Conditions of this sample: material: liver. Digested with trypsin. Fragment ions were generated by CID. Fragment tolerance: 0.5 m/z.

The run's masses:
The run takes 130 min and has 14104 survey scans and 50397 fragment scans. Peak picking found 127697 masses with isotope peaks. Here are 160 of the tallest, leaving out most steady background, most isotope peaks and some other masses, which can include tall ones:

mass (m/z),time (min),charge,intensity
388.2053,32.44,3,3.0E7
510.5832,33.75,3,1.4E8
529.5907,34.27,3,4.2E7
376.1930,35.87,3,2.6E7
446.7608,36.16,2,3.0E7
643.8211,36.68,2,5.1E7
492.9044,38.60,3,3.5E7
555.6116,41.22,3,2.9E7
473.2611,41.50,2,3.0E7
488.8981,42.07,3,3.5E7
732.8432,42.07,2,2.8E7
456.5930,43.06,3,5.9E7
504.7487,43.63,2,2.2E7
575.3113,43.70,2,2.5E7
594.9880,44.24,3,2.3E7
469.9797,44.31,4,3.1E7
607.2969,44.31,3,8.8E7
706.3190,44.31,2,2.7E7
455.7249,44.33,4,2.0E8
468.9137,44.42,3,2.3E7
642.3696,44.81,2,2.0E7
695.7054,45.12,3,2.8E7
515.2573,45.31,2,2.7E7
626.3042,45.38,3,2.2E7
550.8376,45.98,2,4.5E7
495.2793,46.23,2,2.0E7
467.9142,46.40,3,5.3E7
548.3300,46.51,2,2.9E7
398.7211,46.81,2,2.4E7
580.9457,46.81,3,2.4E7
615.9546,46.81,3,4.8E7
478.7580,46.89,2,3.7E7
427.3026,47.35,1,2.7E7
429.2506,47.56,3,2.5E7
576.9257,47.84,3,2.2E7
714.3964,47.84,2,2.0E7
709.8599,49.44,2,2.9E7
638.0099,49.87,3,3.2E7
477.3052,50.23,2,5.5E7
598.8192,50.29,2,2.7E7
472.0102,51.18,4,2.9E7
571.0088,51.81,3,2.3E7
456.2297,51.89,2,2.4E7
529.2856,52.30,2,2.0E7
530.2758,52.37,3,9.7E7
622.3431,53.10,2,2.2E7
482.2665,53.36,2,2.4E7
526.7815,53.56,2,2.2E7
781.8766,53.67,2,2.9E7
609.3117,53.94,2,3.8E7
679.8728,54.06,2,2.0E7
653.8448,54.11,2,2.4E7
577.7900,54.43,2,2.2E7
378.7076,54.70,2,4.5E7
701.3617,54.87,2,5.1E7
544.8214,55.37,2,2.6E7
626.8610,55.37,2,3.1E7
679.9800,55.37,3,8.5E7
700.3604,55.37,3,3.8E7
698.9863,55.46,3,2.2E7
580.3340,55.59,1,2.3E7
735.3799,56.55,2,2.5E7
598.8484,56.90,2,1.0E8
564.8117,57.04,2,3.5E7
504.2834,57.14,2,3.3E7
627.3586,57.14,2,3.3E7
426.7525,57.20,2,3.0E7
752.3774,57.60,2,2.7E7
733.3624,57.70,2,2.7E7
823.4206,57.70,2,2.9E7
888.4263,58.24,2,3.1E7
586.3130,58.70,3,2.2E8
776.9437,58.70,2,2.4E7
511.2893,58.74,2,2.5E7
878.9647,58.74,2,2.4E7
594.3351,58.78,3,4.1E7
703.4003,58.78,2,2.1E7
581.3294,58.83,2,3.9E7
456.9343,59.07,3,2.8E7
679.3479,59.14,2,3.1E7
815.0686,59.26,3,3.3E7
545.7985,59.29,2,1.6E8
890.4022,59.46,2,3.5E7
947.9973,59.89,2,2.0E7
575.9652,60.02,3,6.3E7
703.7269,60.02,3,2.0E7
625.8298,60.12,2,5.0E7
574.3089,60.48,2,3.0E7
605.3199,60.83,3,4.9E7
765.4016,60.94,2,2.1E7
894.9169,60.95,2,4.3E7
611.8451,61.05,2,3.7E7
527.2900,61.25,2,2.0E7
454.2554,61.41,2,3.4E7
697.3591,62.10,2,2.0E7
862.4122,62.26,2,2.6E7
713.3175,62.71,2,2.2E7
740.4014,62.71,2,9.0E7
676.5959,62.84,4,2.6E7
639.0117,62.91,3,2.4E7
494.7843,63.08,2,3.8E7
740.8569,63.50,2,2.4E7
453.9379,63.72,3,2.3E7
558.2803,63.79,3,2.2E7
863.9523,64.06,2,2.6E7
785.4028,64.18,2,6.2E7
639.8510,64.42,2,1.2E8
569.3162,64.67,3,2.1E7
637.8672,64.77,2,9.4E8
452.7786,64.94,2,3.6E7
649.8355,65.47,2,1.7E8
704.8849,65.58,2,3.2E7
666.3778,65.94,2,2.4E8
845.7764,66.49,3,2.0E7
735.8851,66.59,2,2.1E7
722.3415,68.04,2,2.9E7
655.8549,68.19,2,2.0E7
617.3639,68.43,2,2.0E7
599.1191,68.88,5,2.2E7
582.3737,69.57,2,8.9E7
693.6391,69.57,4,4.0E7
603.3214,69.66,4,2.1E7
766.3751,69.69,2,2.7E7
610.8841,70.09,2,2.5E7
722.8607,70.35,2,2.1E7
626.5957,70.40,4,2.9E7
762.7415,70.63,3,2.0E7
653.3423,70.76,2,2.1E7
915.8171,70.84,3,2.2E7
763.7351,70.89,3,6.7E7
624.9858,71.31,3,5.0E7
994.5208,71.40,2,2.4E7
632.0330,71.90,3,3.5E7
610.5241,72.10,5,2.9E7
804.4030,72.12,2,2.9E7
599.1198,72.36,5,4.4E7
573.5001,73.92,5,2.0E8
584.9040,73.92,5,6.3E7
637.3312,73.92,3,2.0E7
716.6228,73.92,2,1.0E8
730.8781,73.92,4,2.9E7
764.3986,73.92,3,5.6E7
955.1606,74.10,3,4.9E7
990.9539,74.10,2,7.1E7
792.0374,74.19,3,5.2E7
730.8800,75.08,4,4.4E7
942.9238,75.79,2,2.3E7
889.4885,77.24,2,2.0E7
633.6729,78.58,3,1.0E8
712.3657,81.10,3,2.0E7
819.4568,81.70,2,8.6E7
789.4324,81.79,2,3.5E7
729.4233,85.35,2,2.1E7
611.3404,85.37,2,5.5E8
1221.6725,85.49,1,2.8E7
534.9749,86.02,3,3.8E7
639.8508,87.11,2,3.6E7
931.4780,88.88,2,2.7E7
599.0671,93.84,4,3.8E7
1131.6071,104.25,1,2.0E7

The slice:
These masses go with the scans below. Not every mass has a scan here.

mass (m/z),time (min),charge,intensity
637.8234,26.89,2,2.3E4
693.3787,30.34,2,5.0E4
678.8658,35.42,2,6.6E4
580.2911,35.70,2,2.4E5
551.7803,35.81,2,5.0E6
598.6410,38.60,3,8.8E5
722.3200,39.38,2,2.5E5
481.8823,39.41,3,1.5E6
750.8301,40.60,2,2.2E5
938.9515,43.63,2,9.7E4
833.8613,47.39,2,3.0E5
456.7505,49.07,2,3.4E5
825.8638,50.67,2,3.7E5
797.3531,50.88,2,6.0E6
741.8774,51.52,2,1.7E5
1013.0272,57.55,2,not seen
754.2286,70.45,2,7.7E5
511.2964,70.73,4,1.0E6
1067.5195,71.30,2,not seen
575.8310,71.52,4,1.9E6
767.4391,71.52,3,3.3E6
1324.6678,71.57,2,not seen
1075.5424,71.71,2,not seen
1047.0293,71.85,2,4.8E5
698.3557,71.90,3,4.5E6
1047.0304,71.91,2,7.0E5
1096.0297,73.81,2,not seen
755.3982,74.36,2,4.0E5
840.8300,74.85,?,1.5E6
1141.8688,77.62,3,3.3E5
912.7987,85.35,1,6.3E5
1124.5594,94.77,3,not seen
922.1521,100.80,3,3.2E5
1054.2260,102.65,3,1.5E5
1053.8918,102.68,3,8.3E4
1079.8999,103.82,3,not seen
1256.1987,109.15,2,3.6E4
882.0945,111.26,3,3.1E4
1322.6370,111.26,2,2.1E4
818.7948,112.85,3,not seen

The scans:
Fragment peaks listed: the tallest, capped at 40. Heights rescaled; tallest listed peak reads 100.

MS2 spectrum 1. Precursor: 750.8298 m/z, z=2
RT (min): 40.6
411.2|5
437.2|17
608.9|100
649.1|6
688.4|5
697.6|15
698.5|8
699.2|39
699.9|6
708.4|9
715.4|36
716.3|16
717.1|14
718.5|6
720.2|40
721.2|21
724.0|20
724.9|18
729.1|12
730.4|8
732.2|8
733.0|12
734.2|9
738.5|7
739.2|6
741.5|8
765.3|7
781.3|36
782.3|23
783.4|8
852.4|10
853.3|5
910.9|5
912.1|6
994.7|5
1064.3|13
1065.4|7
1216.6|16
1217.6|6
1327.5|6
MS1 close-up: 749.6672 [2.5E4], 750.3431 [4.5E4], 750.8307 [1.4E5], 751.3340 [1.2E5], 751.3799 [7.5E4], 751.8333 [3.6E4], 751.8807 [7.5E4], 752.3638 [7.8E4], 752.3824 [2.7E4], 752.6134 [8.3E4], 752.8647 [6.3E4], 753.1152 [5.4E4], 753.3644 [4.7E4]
Fragment matches: none made
Likeliest peptide: unassigned

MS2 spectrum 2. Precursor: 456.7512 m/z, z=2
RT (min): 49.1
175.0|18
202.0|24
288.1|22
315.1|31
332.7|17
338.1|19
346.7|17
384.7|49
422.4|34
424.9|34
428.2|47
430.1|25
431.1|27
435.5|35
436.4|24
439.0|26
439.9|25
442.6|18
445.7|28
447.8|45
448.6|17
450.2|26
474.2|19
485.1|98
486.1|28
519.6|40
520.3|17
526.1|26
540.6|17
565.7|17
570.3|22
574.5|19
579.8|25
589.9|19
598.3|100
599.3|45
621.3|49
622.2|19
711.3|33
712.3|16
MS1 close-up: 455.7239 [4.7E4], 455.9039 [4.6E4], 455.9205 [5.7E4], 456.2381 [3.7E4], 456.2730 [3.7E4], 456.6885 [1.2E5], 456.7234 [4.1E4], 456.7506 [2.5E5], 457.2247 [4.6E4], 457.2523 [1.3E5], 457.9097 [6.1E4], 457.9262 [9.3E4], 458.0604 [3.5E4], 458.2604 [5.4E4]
Fragment matches: y1 +R 175.0, y2 +Y 338.1, y3 +F 485.1, y4 +I 598.3, y5 +L 711.3, y6^2 +G 384.7, b2 +(cam)-SG 202.0, b3 +L 315.1, b4 +I 428.2, precursor-H2O^2 447.8, y3+i 486.1, y4+i 599.3, y5+i 712.3
Likeliest peptide: (cam)-SGLIFYR
How sure: likely

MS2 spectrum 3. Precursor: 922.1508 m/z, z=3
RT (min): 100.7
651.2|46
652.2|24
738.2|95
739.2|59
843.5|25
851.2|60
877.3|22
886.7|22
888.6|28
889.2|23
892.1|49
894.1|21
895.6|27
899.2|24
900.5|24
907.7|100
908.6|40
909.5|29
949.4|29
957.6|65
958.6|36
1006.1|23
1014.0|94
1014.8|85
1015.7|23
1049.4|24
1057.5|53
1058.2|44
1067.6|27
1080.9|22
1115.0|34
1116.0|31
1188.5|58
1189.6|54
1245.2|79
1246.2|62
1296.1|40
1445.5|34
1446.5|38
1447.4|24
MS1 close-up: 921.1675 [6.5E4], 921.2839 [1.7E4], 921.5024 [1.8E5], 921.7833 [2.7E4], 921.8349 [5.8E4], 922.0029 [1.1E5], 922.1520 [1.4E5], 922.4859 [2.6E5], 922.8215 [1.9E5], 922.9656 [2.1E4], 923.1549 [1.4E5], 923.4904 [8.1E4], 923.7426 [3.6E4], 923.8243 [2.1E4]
Fragment matches: y5 651.2, y6 +S 738.2, y7 +I 851.2, b8 895.6, b15^2 843.5, b16^2 +E 907.7, b17^2 +V 957.6, b18^2 +I 1014.0, b19^2 +S 1057.5, b20^2 +D 1115.0, b21^2 +F 1188.5, b22^2 +I 1245.2, b23^2 +T 1296.1, b8-H2O 877.3, b16-H2O^2 or b16-NH3^2 899.2, y5+i 652.2, y6+i 739.2
Likeliest peptide: (cam)-LLKPDEAALYTDALNEVISDFITR
How sure: unlikely

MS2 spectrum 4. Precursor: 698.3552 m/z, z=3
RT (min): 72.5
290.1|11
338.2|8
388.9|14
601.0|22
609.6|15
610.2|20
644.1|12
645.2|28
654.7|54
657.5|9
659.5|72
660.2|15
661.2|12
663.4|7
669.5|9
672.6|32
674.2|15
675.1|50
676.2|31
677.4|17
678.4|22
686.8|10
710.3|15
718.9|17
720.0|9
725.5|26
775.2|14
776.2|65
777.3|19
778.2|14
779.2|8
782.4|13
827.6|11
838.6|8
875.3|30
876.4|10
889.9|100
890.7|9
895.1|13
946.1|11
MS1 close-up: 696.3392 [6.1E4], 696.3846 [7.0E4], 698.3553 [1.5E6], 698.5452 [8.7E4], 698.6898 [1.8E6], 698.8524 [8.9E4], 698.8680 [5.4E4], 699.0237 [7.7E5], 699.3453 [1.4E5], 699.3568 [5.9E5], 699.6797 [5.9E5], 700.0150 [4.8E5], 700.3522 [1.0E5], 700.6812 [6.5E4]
Fragment matches: y6 675.1, y6^2 338.2, y7 +T 776.2, y8 +V 875.3, y13^2 725.5, y14^2 +V 775.2, b6 644.1, b11^2 609.6, b12^2 +V 659.5, b15^2 +TPC(cam) 838.6, b16^2 +I 895.1, y7+i 777.3, y8+i 876.4
Likeliest peptide: GKFPDVPGFSWVTPC(cam)ISAK
How sure: probable

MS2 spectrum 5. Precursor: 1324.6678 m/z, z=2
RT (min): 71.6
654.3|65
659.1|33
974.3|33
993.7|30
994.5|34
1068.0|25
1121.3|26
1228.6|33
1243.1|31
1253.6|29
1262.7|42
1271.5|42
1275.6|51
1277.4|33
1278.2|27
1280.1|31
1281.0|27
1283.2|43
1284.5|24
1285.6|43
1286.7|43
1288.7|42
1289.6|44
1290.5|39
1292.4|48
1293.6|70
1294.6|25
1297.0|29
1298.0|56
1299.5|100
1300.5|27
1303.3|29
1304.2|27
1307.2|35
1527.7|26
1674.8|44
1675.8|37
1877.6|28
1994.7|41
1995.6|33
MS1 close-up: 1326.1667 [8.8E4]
Fragment matches: y6 654.3, y12 1228.6, y15 +GLE 1527.7, y16 +F 1674.8, b5 659.1, b8 +LSD 974.3, b9 +F 1121.3, b18 1994.7, b17-H2O 1877.6, y16+i 1675.8, b18+i 1995.6
Likeliest peptide: (cam)-TFSHELSDFGLESTTGEVPVVAIR
How sure: unlikely
Not ruled out: TFSH(cam)ELSDFGLESTTGEVPVVAIR (unlikely)
The fragments leave the site open.

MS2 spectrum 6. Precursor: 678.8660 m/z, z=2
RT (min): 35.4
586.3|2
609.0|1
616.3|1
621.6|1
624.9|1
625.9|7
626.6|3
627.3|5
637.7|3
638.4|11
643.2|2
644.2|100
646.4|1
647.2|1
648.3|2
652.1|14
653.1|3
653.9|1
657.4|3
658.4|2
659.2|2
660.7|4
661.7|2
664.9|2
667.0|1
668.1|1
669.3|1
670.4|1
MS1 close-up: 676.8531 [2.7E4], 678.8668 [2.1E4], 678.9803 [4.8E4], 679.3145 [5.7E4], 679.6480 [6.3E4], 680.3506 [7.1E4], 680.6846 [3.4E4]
Fragment matches: b5-H2O 638.4
Likeliest peptide: (cam)-VQEEIDRVVGR
How sure: unlikely

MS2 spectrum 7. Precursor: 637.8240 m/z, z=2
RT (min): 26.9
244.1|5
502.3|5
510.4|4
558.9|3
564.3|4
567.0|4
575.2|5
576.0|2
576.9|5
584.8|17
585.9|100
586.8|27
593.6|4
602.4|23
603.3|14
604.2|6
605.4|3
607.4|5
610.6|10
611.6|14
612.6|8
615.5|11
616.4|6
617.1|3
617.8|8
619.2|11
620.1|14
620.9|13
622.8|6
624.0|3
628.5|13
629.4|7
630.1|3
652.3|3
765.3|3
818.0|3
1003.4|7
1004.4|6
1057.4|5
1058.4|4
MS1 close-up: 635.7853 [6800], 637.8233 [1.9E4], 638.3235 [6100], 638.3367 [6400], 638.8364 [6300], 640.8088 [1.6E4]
Fragment matches: y4 510.4, y8 1003.4, y8^2 502.3, y9^2 +L 558.9, b5 652.3, b6 +I 765.3, b8 +YE 1057.4, a2 244.1, precursor-H2O^2 628.5, y8+i 1004.4, b8+i 1058.4
Likeliest peptide: (cam)-TLNHEIYEAK
How sure: unlikely

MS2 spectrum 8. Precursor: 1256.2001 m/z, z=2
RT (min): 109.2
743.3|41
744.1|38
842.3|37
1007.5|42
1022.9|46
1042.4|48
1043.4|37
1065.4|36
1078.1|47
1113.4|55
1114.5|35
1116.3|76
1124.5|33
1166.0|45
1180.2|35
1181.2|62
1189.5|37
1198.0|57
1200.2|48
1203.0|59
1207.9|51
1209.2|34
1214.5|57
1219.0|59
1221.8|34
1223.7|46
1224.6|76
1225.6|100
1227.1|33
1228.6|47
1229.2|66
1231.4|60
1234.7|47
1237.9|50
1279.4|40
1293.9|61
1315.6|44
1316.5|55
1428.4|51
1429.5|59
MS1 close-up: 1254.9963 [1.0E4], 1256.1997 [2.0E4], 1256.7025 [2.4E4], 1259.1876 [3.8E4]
Fragment matches: y6 743.3, y7 +V 842.3, y9 +EA 1042.4, y10 +A 1113.4, y11 +T 1214.5, y12 +T 1315.6, y13 +L 1428.4, y9+i 1043.4, y10+i 1114.5
Likeliest peptide: TALLDAAGVASLLTTAEAVVTE(cam)IPK
How sure: unlikely

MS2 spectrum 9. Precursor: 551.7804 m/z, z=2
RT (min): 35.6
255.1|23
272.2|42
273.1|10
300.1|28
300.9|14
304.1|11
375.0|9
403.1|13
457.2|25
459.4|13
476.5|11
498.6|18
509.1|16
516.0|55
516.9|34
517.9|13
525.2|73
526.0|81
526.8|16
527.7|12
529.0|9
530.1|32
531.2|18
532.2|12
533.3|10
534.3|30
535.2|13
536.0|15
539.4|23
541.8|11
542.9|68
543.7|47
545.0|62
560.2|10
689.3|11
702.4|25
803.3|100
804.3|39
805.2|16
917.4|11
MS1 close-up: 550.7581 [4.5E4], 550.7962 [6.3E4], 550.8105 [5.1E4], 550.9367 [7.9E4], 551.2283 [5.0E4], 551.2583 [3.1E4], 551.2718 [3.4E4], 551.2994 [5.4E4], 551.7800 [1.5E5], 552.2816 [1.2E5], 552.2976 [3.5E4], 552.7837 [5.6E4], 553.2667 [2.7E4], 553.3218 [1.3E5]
Fragment matches: y3 +VEK 375.0, y5 +NA 560.2, y6 +E 689.3, y7 +N 803.3, b2 +WL 300.1, b4-H2O 525.2, a2 272.2, precursor-H2O^2 542.9, y7+i 804.3
Likeliest peptide: WLNENAVEK
How sure: probable

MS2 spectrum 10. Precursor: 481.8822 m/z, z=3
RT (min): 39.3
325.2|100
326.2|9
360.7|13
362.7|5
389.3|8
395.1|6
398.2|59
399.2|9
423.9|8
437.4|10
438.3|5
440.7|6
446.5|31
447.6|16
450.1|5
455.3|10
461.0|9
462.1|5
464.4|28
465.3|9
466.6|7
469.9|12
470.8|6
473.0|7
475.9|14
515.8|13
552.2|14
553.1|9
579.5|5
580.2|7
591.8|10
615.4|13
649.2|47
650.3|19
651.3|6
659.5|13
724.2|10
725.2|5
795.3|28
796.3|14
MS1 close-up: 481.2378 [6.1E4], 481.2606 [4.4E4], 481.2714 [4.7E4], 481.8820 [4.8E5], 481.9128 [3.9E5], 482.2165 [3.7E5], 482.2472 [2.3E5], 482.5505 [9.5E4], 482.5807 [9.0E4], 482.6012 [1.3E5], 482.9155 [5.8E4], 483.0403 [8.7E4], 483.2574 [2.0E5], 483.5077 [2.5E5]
Fragment matches: y5 649.2, y5^2 325.2, y6^2 +A 360.7, b6 724.2, b6^2 362.7, b7 +A 795.3, b7^2 398.2, b7-H2O^2 389.3, y8^2 or b8^2 446.5, y4 or b4 552.2, precursor-H2O^3 475.9, y5+i 650.3, b6+i 725.2, b7+i 796.3
Likeliest peptide: RYTMGDAPDFDR
How sure: probable

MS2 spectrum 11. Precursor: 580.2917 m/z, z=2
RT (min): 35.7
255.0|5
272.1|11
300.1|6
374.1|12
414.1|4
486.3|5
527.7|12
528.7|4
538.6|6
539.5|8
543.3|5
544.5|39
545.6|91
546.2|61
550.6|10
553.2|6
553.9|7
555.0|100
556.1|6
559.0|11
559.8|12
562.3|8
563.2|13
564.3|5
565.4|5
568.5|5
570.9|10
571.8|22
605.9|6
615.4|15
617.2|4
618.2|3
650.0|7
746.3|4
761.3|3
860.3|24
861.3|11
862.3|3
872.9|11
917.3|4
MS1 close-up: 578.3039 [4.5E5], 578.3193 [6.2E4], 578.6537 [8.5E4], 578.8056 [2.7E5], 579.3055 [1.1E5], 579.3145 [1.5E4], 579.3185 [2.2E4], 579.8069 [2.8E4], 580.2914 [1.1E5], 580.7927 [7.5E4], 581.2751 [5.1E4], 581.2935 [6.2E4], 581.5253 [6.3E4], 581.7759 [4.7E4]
Fragment matches: none made
Likeliest peptide: unassigned

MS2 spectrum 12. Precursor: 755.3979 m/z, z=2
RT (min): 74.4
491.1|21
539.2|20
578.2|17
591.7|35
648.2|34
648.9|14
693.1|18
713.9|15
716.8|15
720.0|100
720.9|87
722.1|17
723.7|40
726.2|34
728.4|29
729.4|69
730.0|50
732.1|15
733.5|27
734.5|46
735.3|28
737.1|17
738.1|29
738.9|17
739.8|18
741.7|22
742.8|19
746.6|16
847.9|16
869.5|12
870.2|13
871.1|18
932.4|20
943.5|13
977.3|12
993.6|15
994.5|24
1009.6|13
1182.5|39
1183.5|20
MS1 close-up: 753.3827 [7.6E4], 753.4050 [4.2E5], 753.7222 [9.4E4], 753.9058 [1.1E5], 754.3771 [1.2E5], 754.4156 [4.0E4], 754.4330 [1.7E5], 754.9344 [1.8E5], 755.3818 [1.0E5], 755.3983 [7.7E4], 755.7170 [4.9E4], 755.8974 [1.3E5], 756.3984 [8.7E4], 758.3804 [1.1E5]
Fragment matches: y5 578.2, y6 +D 693.1, b8 932.4, precursor-H2O^2 746.6
Likeliest peptide: FSLSILRDWGMGK
How sure: possible

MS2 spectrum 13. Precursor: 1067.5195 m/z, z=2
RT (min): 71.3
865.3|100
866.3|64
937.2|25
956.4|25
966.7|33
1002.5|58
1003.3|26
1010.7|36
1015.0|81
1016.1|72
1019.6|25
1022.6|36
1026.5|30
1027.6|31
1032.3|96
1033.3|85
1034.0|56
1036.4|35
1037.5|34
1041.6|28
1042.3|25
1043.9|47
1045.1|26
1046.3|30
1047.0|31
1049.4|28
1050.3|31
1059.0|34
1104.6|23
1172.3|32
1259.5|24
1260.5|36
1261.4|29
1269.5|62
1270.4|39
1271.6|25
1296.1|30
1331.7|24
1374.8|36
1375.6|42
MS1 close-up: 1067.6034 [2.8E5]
Fragment matches: y8 865.3, y9 +H 1002.5, y11 +LG 1172.3, y12 +S 1259.5, y18^2 937.2, b12 1269.5, y10-NH3 1042.3, y8+i 866.3, y9+i 1003.3, b12+i 1270.4
Likeliest peptide: FNIWGGSLSLGHPFGATGC(cam)R
How sure: probable

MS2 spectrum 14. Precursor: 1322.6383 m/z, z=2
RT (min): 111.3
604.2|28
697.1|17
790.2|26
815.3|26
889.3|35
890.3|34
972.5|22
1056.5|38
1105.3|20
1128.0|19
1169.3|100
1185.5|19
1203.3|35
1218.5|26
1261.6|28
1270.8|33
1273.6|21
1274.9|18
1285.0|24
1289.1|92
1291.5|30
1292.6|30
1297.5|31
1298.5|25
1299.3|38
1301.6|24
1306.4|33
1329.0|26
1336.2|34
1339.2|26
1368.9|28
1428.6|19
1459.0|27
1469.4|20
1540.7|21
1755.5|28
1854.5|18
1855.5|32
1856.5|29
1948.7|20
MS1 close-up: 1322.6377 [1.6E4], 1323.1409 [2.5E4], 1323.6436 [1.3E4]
Fragment matches: y5 604.2, y6 +W 790.2, y7 +V 889.3, y17^2 1056.5, y19^2 +PE 1169.3, y20^2 +V 1218.5, b6 697.1, b9 +FNF 1105.3, b12 +AHD 1428.6, b15 +VLD 1755.5, b16 +V 1854.5
Likeliest peptide: (pyro)-QPVPEYFNFAHDVLDVWSQLEK
How sure: probable

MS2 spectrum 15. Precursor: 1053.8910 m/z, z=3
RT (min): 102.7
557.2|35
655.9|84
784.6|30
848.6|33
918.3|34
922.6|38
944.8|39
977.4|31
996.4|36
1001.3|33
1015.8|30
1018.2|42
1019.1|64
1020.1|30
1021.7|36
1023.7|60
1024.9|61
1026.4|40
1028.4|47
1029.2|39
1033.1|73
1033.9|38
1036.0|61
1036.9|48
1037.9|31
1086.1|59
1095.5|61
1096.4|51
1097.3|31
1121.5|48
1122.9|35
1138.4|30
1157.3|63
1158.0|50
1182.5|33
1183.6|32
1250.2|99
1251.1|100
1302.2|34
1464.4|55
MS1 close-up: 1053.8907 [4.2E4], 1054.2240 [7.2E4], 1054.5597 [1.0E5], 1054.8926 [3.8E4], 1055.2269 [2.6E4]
Fragment matches: y5 557.2, y11 1095.5, y12 +S 1182.5, y15^2 +AWK 784.6, y16^2 +Q 848.6, y20^2 1086.1, y21^2 +A 1121.5, y22^2 +A 1157.3, y23^2 +W 1250.2, y27^2 1464.4, b8 918.3, b18^2 1033.1, b24^2 1302.2, y11+i 1096.4
Likeliest peptide: TMLDSLWAAAQEFQAWKSPGASLLPVLTK
How sure: probable

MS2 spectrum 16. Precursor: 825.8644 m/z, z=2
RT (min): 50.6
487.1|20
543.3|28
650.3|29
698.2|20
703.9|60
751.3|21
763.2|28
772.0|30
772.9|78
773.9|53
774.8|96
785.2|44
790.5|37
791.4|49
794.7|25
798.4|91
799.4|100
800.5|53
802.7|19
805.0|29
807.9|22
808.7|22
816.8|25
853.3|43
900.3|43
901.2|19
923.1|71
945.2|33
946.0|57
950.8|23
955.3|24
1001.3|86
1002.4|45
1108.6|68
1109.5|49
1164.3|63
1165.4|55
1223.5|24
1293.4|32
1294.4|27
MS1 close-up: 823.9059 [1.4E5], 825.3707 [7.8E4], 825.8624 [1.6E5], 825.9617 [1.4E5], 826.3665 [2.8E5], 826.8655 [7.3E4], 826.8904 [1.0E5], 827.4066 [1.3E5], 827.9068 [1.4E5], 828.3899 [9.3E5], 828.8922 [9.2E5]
Fragment matches: y5 698.2, y6 +S 785.2, y7 +D 900.3, y8 +T 1001.3, y9 +Y 1164.3, y10 +E 1293.4, y11^2 +L 703.9, b4 487.1, b5 +Y 650.3, b6 +T 751.3, precursor-H2O^2 816.8, y7+i 901.2, y8+i 1002.4, y9+i 1165.4, y10+i 1294.4
Likeliest peptide: MLLEYTDSSYD(cam)EK
How sure: possible
Not ruled out: MLLEYTDSSYDE(cam)K (unlikely)
The fragments leave the site open.

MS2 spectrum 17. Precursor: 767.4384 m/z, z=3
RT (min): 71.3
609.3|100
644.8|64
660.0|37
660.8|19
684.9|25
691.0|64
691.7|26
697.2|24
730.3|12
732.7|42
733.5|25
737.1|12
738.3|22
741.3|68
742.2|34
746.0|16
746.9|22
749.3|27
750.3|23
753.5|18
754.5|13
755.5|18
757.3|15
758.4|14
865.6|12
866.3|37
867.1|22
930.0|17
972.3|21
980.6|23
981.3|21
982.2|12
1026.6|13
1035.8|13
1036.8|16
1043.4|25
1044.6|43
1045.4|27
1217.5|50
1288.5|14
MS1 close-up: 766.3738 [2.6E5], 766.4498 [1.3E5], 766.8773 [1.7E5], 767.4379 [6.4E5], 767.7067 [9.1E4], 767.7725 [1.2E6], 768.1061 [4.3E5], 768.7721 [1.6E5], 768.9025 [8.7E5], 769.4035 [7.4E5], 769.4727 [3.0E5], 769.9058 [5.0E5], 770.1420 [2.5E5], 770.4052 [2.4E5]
Fragment matches: y6 757.3, y8 +SK 972.3, y9 +A 1043.4, y11^2 +YI 660.0, y15^2 866.3, y16^2 +K 930.0, y17^2 +T 980.6, y18^2 +Q 1044.6, b9 981.3, b9+i 982.2
Likeliest peptide: LVQTKAILNYIASKYNLYGK
How sure: confident

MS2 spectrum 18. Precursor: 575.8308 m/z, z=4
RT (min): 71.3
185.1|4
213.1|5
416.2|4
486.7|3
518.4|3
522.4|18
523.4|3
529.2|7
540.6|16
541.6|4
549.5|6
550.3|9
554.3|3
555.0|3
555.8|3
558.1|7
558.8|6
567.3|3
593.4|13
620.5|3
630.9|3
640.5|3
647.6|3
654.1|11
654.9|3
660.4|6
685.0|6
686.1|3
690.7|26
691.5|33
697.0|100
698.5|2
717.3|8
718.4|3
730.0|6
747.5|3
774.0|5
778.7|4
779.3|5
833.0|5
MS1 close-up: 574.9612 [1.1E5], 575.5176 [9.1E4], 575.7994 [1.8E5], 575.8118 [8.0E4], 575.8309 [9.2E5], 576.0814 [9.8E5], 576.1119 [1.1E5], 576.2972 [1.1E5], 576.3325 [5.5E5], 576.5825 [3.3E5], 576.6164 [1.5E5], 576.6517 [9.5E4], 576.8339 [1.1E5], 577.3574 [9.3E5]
Fragment matches: y9^2 522.4, y11^2 +YI 660.4, y12^2 +N 717.3, y13^2 +L 774.0, y17^3 654.1, y18^3 +Q 697.0, b2 +LV 213.1, y18-H2O^3 690.7
Likeliest peptide: LVQTKAILNYIASKYNLYGK
How sure: confident

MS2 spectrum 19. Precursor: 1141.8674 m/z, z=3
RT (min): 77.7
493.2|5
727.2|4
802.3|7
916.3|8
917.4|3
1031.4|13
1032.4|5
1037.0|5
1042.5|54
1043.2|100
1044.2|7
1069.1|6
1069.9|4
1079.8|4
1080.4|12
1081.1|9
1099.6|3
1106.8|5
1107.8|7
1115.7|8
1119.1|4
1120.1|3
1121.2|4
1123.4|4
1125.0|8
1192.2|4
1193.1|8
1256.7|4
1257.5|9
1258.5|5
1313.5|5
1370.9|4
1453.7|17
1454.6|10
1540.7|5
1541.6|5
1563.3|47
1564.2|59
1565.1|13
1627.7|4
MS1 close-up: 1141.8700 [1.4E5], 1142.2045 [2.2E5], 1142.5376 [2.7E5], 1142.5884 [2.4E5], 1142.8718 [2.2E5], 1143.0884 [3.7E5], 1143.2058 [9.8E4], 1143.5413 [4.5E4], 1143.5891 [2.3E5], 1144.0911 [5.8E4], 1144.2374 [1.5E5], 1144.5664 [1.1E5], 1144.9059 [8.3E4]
Fragment matches: y15 1627.7, y19^2 1069.1, y21^2 +FV 1192.2, y22^2 +E 1256.7, y24^2 +DL 1370.9, y27^2 +PC(cam)Q 1563.3, y27^3 1042.5, y28^3 +L 1080.4
Likeliest peptide: (cam)-AGLPC(cam)QDLEFVQFHPTGIYGAGC(cam)LITEGC(cam)R
How sure: unlikely

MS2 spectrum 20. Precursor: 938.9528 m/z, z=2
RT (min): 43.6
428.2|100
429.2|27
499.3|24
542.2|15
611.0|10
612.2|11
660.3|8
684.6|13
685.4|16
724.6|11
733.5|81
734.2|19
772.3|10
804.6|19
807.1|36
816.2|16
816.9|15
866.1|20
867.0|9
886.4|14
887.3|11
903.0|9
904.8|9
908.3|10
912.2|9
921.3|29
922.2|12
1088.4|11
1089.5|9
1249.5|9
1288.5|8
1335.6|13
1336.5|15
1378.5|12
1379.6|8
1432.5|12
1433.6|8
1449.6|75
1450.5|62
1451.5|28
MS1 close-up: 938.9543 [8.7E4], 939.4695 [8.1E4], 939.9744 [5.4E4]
Fragment matches: y13^2 733.5, y14^2 +F 807.1, b10 1288.5, b12 +GS 1432.5, b15^2 +AQV 866.1, y4-NH3 428.2, y13-H2O^2 724.6, b5-H2O 685.4, y4-NH3+i 429.2, b12+i 1433.6
Likeliest peptide: TYFPH(cam)FDVSHGSAQVK
How sure: unlikely
Not ruled out: TYFPHFDVSH(cam)GSAQVK (unlikely); TYFPHFD(cam)VSHGSAQVK (unlikely); TYFPHFDVSHGSAQVKG (unlikely)

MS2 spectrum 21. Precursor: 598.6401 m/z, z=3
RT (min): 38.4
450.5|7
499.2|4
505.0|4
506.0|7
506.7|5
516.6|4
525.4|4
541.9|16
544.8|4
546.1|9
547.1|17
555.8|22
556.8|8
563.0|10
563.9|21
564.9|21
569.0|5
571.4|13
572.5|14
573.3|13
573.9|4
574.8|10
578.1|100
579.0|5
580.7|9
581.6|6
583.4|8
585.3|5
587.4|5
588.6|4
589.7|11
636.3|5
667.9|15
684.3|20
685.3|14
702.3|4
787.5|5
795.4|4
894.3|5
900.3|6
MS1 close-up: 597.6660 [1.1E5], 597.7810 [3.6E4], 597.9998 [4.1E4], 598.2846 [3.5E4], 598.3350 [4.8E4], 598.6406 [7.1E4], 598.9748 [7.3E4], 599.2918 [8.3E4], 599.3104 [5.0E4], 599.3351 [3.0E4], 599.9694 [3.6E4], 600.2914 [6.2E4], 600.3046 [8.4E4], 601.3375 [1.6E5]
Fragment matches: y5 587.4, y6 +P 684.3, y14^2 787.5, b7 900.3, b8^2 +P 499.2, b9^2 +L 555.8
Likeliest peptide: (cam)-YGAHNYHPLPVALER
How sure: unlikely

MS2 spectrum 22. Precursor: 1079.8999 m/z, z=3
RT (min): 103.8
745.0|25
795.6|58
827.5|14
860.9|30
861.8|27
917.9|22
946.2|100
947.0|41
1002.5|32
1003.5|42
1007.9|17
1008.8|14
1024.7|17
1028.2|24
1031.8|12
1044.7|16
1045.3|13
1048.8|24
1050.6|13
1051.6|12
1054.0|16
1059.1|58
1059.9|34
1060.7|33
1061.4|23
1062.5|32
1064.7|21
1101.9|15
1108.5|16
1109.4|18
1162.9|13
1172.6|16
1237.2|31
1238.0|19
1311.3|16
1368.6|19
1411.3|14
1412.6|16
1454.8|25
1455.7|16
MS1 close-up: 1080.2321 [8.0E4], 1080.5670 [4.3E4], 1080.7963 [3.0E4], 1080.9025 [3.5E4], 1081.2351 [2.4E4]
Fragment matches: y12^2 745.0, y13^2 +T 795.6, y14^2 +M 860.9, y15^2 +L 917.9, y16^2 +G 946.2, y17^2 +L 1002.5, y18^2 +I 1059.1, y19^2 +V 1108.5, y20^2 +Q 1172.6, y21^2 +E 1237.2, y24^2 +SNF 1411.3
Likeliest peptide: SELSSNFEQVILGLMTPTVLYDVQELRR
How sure: probable

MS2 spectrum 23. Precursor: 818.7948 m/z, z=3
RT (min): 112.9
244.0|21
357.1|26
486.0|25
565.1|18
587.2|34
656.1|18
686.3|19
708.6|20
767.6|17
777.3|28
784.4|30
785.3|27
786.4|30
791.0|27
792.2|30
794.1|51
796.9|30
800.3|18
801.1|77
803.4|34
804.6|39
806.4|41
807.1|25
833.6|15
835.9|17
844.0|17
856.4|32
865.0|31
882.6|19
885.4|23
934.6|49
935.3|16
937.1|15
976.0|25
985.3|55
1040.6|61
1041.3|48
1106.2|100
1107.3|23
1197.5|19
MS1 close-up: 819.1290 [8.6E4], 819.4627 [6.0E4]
Fragment matches: y2 +PK 244.0, y3 +I 357.1, y5 +TE 587.2, y6 +V 686.3, y7 +V 785.3, y8 +A 856.4, y15^2 786.4, y19^2 935.3, b7 656.1, b17^2 800.3, b18^2 +A 835.9, b19^2 +V 885.4, b20^2 +V 934.6, b23^2 +TEI 1106.2, y15-H2O^2 777.3, b17-H2O^2 791.0, b21-H2O^2 976.0, b22-H2O^2 1040.6, a9 784.4, y9 or b21^2 985.3
Likeliest peptide: TALLDAAGVASLLTTAEAVVTEIPK
How sure: probable

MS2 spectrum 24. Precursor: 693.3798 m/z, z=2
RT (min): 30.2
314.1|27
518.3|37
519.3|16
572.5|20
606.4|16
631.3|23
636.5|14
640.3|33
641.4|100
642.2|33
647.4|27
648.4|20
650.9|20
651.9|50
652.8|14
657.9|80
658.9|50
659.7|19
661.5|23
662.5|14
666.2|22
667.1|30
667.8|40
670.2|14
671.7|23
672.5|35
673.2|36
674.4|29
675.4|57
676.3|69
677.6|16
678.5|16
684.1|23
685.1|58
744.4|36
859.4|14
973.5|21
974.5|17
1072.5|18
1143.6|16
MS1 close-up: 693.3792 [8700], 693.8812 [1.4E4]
Fragment matches: y4 518.3, y5 +I 631.3, y6 +L 744.4, y7 +D 859.4, y8 +N 973.5, y9 +V 1072.5, y10 +A 1143.6, y10^2 572.5, y11^2 +Q 636.5, b3 +(cam)-GQA 314.1, y4+i 519.3
Likeliest peptide: (cam)-GQAVNDLITNRK
How sure: likely

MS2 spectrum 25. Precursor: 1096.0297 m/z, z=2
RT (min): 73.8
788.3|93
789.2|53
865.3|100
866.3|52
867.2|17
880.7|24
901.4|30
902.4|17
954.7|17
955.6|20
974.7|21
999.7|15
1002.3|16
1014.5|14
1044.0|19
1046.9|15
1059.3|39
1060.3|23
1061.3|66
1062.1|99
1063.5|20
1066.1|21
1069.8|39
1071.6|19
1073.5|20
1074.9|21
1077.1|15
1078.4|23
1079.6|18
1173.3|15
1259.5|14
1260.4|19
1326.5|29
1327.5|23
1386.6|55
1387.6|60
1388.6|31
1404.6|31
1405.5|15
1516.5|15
Fragment matches: y8 865.3, y10 +GH 1059.3, y12 +SL 1259.5, y15 +GSL 1516.5, b12 1326.5, y9 or b9-NH3 1002.3, y8+i 866.3, y10+i 1060.3, b12+i 1327.5
Likeliest peptide: (cam)-FNIWGGSLSLGHPFGATGC(cam)R
How sure: unlikely

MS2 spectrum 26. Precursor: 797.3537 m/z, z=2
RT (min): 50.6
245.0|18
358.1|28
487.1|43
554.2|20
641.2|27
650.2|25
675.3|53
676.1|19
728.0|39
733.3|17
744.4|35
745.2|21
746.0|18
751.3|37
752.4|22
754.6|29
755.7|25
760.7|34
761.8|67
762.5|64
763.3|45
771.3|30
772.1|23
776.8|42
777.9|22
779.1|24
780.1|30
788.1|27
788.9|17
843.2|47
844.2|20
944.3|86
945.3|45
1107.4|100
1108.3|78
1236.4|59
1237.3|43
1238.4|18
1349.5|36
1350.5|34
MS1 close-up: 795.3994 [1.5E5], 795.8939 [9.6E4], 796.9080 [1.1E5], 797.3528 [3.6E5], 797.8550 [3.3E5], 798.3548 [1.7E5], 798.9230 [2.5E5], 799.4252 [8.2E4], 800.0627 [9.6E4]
Fragment matches: y4 554.2, y5 +S 641.2, y6 +S 728.0, y7 +D 843.2, y8 +T 944.3, y9 +Y 1107.4, y10 +E 1236.4, y11 +L 1349.5, y11^2 675.3, b2 +ML 245.0, b3 +L 358.1, b4 +E 487.1, b5 +Y 650.2, b6 +T 751.3, b6-H2O 733.3, precursor-H2O^2 788.1, b6+i 752.4, y7+i 844.2, y8+i 945.3, y9+i 1108.3, y10+i 1237.3, y11+i 1350.5
Likeliest peptide: MLLEYTDSSYDEK
How sure: confident

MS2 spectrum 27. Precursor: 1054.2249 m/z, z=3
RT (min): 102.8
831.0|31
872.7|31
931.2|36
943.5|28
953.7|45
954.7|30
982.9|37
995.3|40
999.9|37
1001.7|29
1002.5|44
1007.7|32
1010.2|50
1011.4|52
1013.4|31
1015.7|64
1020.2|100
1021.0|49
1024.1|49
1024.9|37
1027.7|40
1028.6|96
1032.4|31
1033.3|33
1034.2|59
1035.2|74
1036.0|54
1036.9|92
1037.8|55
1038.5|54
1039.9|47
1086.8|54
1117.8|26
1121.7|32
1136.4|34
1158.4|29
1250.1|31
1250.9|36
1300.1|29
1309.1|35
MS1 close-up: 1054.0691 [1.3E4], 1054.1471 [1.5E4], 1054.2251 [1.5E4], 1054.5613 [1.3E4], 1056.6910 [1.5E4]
Fragment matches: y21^2 1121.7, y23^2 +WA 1250.1, b18^2 1033.3
Likeliest peptide: TMLDSLWAAAQEFQAWKSPGASLLPVLTK with an M+1 precursor
How sure: unlikely

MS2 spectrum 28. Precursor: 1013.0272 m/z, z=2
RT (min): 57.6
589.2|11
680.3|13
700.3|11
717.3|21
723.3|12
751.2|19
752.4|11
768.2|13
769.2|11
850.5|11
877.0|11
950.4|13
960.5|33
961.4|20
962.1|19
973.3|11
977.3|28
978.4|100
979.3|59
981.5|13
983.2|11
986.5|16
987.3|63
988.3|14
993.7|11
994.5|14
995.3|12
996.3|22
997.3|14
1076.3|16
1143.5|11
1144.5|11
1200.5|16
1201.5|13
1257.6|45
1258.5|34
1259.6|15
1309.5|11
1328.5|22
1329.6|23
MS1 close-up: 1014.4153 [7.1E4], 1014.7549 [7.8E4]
Fragment matches: none made
Likeliest peptide: unidentified

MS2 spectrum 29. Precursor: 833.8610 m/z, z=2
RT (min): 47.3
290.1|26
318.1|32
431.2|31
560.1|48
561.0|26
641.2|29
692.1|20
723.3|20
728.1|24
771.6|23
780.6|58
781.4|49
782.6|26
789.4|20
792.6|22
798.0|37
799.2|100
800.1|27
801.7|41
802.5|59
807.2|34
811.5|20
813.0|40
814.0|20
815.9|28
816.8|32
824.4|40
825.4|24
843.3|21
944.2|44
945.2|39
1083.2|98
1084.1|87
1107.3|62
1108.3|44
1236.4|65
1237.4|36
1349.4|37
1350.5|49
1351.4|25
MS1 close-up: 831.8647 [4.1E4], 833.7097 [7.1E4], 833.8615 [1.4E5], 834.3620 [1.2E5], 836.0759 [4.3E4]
Against scan 26, the neutral mass is about 73.01 Da heavier. The peaks in common include that scan's y5, y6, y7, y8, y9, y10 and y11. Shifted by that mass: that scan's b2 to 318.1, b3 to 431.2, b4 to 560.1, b5 to 723.3.
Fragment matches: y5 641.2, y6 +S 728.1, y7 +D 843.3, y8 +T 944.2, y9 +Y 1107.3, y10 +E 1236.4, y11 +L 1349.4, b2 +(cam)-M(ox)L 318.1, b3 +L 431.2, b4 +E 560.1, b5 +Y 723.3, a2 290.1, y9+i 1108.3, y10+i 1237.4
Likeliest peptide: (cam)-M(ox)LLEYTDSSYDEK
How sure: likely

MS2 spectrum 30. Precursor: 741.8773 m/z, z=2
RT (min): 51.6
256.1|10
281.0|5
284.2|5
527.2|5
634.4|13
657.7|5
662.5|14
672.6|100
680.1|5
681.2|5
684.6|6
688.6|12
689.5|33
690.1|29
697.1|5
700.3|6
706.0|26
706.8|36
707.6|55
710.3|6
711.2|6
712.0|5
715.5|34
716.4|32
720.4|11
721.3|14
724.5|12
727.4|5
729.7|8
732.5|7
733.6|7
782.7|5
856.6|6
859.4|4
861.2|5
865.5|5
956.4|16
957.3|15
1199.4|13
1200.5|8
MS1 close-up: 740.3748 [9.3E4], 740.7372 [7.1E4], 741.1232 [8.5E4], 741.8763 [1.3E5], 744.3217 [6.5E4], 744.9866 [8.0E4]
Fragment matches: y5 715.5, y7 +SG 859.4, y8 +P 956.4, y10 +DQ 1199.4, b2 +(cam)-LL 284.2, b4 +DQ 527.2, b6 +PS 711.2, a2 256.1, y10+i 1200.5
Likeliest peptide: (cam)-LLDQPSGLYEYK
How sure: unlikely

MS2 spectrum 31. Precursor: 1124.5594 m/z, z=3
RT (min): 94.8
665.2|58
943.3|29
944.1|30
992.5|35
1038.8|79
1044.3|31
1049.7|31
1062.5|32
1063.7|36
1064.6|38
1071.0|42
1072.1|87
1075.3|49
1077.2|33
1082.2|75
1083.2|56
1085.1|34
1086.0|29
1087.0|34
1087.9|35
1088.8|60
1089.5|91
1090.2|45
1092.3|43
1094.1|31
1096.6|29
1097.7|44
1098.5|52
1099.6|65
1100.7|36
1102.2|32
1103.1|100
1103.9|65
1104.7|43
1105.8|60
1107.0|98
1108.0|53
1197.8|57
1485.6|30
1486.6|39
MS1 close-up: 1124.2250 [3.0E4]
Fragment matches: y6 665.2, y10 1049.7, y18^2 943.3, y21^2 +ASV 1072.1, b14 or y28^2 1485.6
Likeliest peptide: GTQNLLEAC(cam)IQASVPAFIFSSSVDVAGPNSYK with an M+1 precursor
How sure: unlikely

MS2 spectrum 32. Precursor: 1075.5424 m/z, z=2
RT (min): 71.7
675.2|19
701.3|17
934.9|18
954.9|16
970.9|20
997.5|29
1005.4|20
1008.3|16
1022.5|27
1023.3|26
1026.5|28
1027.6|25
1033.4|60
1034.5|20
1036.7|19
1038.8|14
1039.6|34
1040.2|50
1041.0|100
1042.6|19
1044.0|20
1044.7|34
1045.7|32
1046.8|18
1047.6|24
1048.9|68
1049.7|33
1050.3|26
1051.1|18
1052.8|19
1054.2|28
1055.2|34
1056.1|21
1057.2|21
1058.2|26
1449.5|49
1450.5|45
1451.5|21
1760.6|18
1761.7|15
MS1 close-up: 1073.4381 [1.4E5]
Fragment matches: y6 675.2, y13 1449.5, y16 +PDV 1760.6, y17^2 +F 954.9, b6 701.3, y13+i 1450.5, y16+i 1761.7
Likeliest peptide: (cam)-GKFPDVPGFSWVTPC(cam)ISAK
How sure: unlikely

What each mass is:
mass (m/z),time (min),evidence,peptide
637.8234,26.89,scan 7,(cam)-TLNHEIYEAK (only a guess)
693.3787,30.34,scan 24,(cam)-GQAVNDLITNRK (uncertain)
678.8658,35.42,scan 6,(cam)-VQEEIDRVVGR (only a guess)
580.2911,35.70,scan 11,unknown
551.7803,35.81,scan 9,WLNENAVEK
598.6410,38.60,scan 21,(cam)-YGAHNYHPLPVALER (only a guess)
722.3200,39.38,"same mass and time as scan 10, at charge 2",RYTMGDAPDFDR
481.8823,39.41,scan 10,RYTMGDAPDFDR
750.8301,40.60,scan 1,unknown
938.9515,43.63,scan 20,TYFPH(cam)FDVSHGSAQVK (only a guess)
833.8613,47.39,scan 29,(cam)-M(ox)LLEYTDSSYDEK (uncertain)
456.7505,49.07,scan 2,(cam)-SGLIFYR (uncertain)
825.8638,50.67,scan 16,MLLEYTDSSYD(cam)EK (only a guess)
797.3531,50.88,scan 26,MLLEYTDSSYDEK
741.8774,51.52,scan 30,(cam)-LLDQPSGLYEYK (only a guess)
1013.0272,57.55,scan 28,unknown
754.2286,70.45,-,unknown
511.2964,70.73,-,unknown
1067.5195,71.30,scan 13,FNIWGGSLSLGHPFGATGC(cam)R
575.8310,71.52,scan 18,LVQTKAILNYIASKYNLYGK
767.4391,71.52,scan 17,LVQTKAILNYIASKYNLYGK
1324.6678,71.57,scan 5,(cam)-TFSHELSDFGLESTTGEVPVVAIR (only a guess)
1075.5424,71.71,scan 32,(cam)-GKFPDVPGFSWVTPC(cam)ISAK (only a guess)
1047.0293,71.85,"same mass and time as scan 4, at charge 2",GKFPDVPGFSWVTPC(cam)ISAK
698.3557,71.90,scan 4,GKFPDVPGFSWVTPC(cam)ISAK
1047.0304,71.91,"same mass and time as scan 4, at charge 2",GKFPDVPGFSWVTPC(cam)ISAK
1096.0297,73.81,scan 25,(cam)-FNIWGGSLSLGHPFGATGC(cam)R (only a guess)
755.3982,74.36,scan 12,FSLSILRDWGMGK (uncertain)
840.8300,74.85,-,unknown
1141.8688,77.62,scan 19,(cam)-AGLPC(cam)QDLEFVQFHPTGIYGAGC(cam)LITEGC(cam)R (only a guess)
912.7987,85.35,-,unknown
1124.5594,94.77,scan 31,GTQNLLEAC(cam)IQASVPAFIFSSSVDVAGPNSYK with an M+1 precursor (only a guess)
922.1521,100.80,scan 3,(cam)-LLKPDEAALYTDALNEVISDFITR (only a guess)
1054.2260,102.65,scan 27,TMLDSLWAAAQEFQAWKSPGASLLPVLTK with an M+1 precursor (only a guess)
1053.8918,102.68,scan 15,TMLDSLWAAAQEFQAWKSPGASLLPVLTK
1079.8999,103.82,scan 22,SELSSNFEQVILGLMTPTVLYDVQELRR
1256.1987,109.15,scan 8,TALLDAAGVASLLTTAEAVVTE(cam)IPK (only a guess)
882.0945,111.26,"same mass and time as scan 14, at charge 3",(pyro)-QPVPEYFNFAHDVLDVWSQLEK
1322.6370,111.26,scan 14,(pyro)-QPVPEYFNFAHDVLDVWSQLEK
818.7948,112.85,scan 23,TALLDAAGVASLLTTAEAVVTEIPK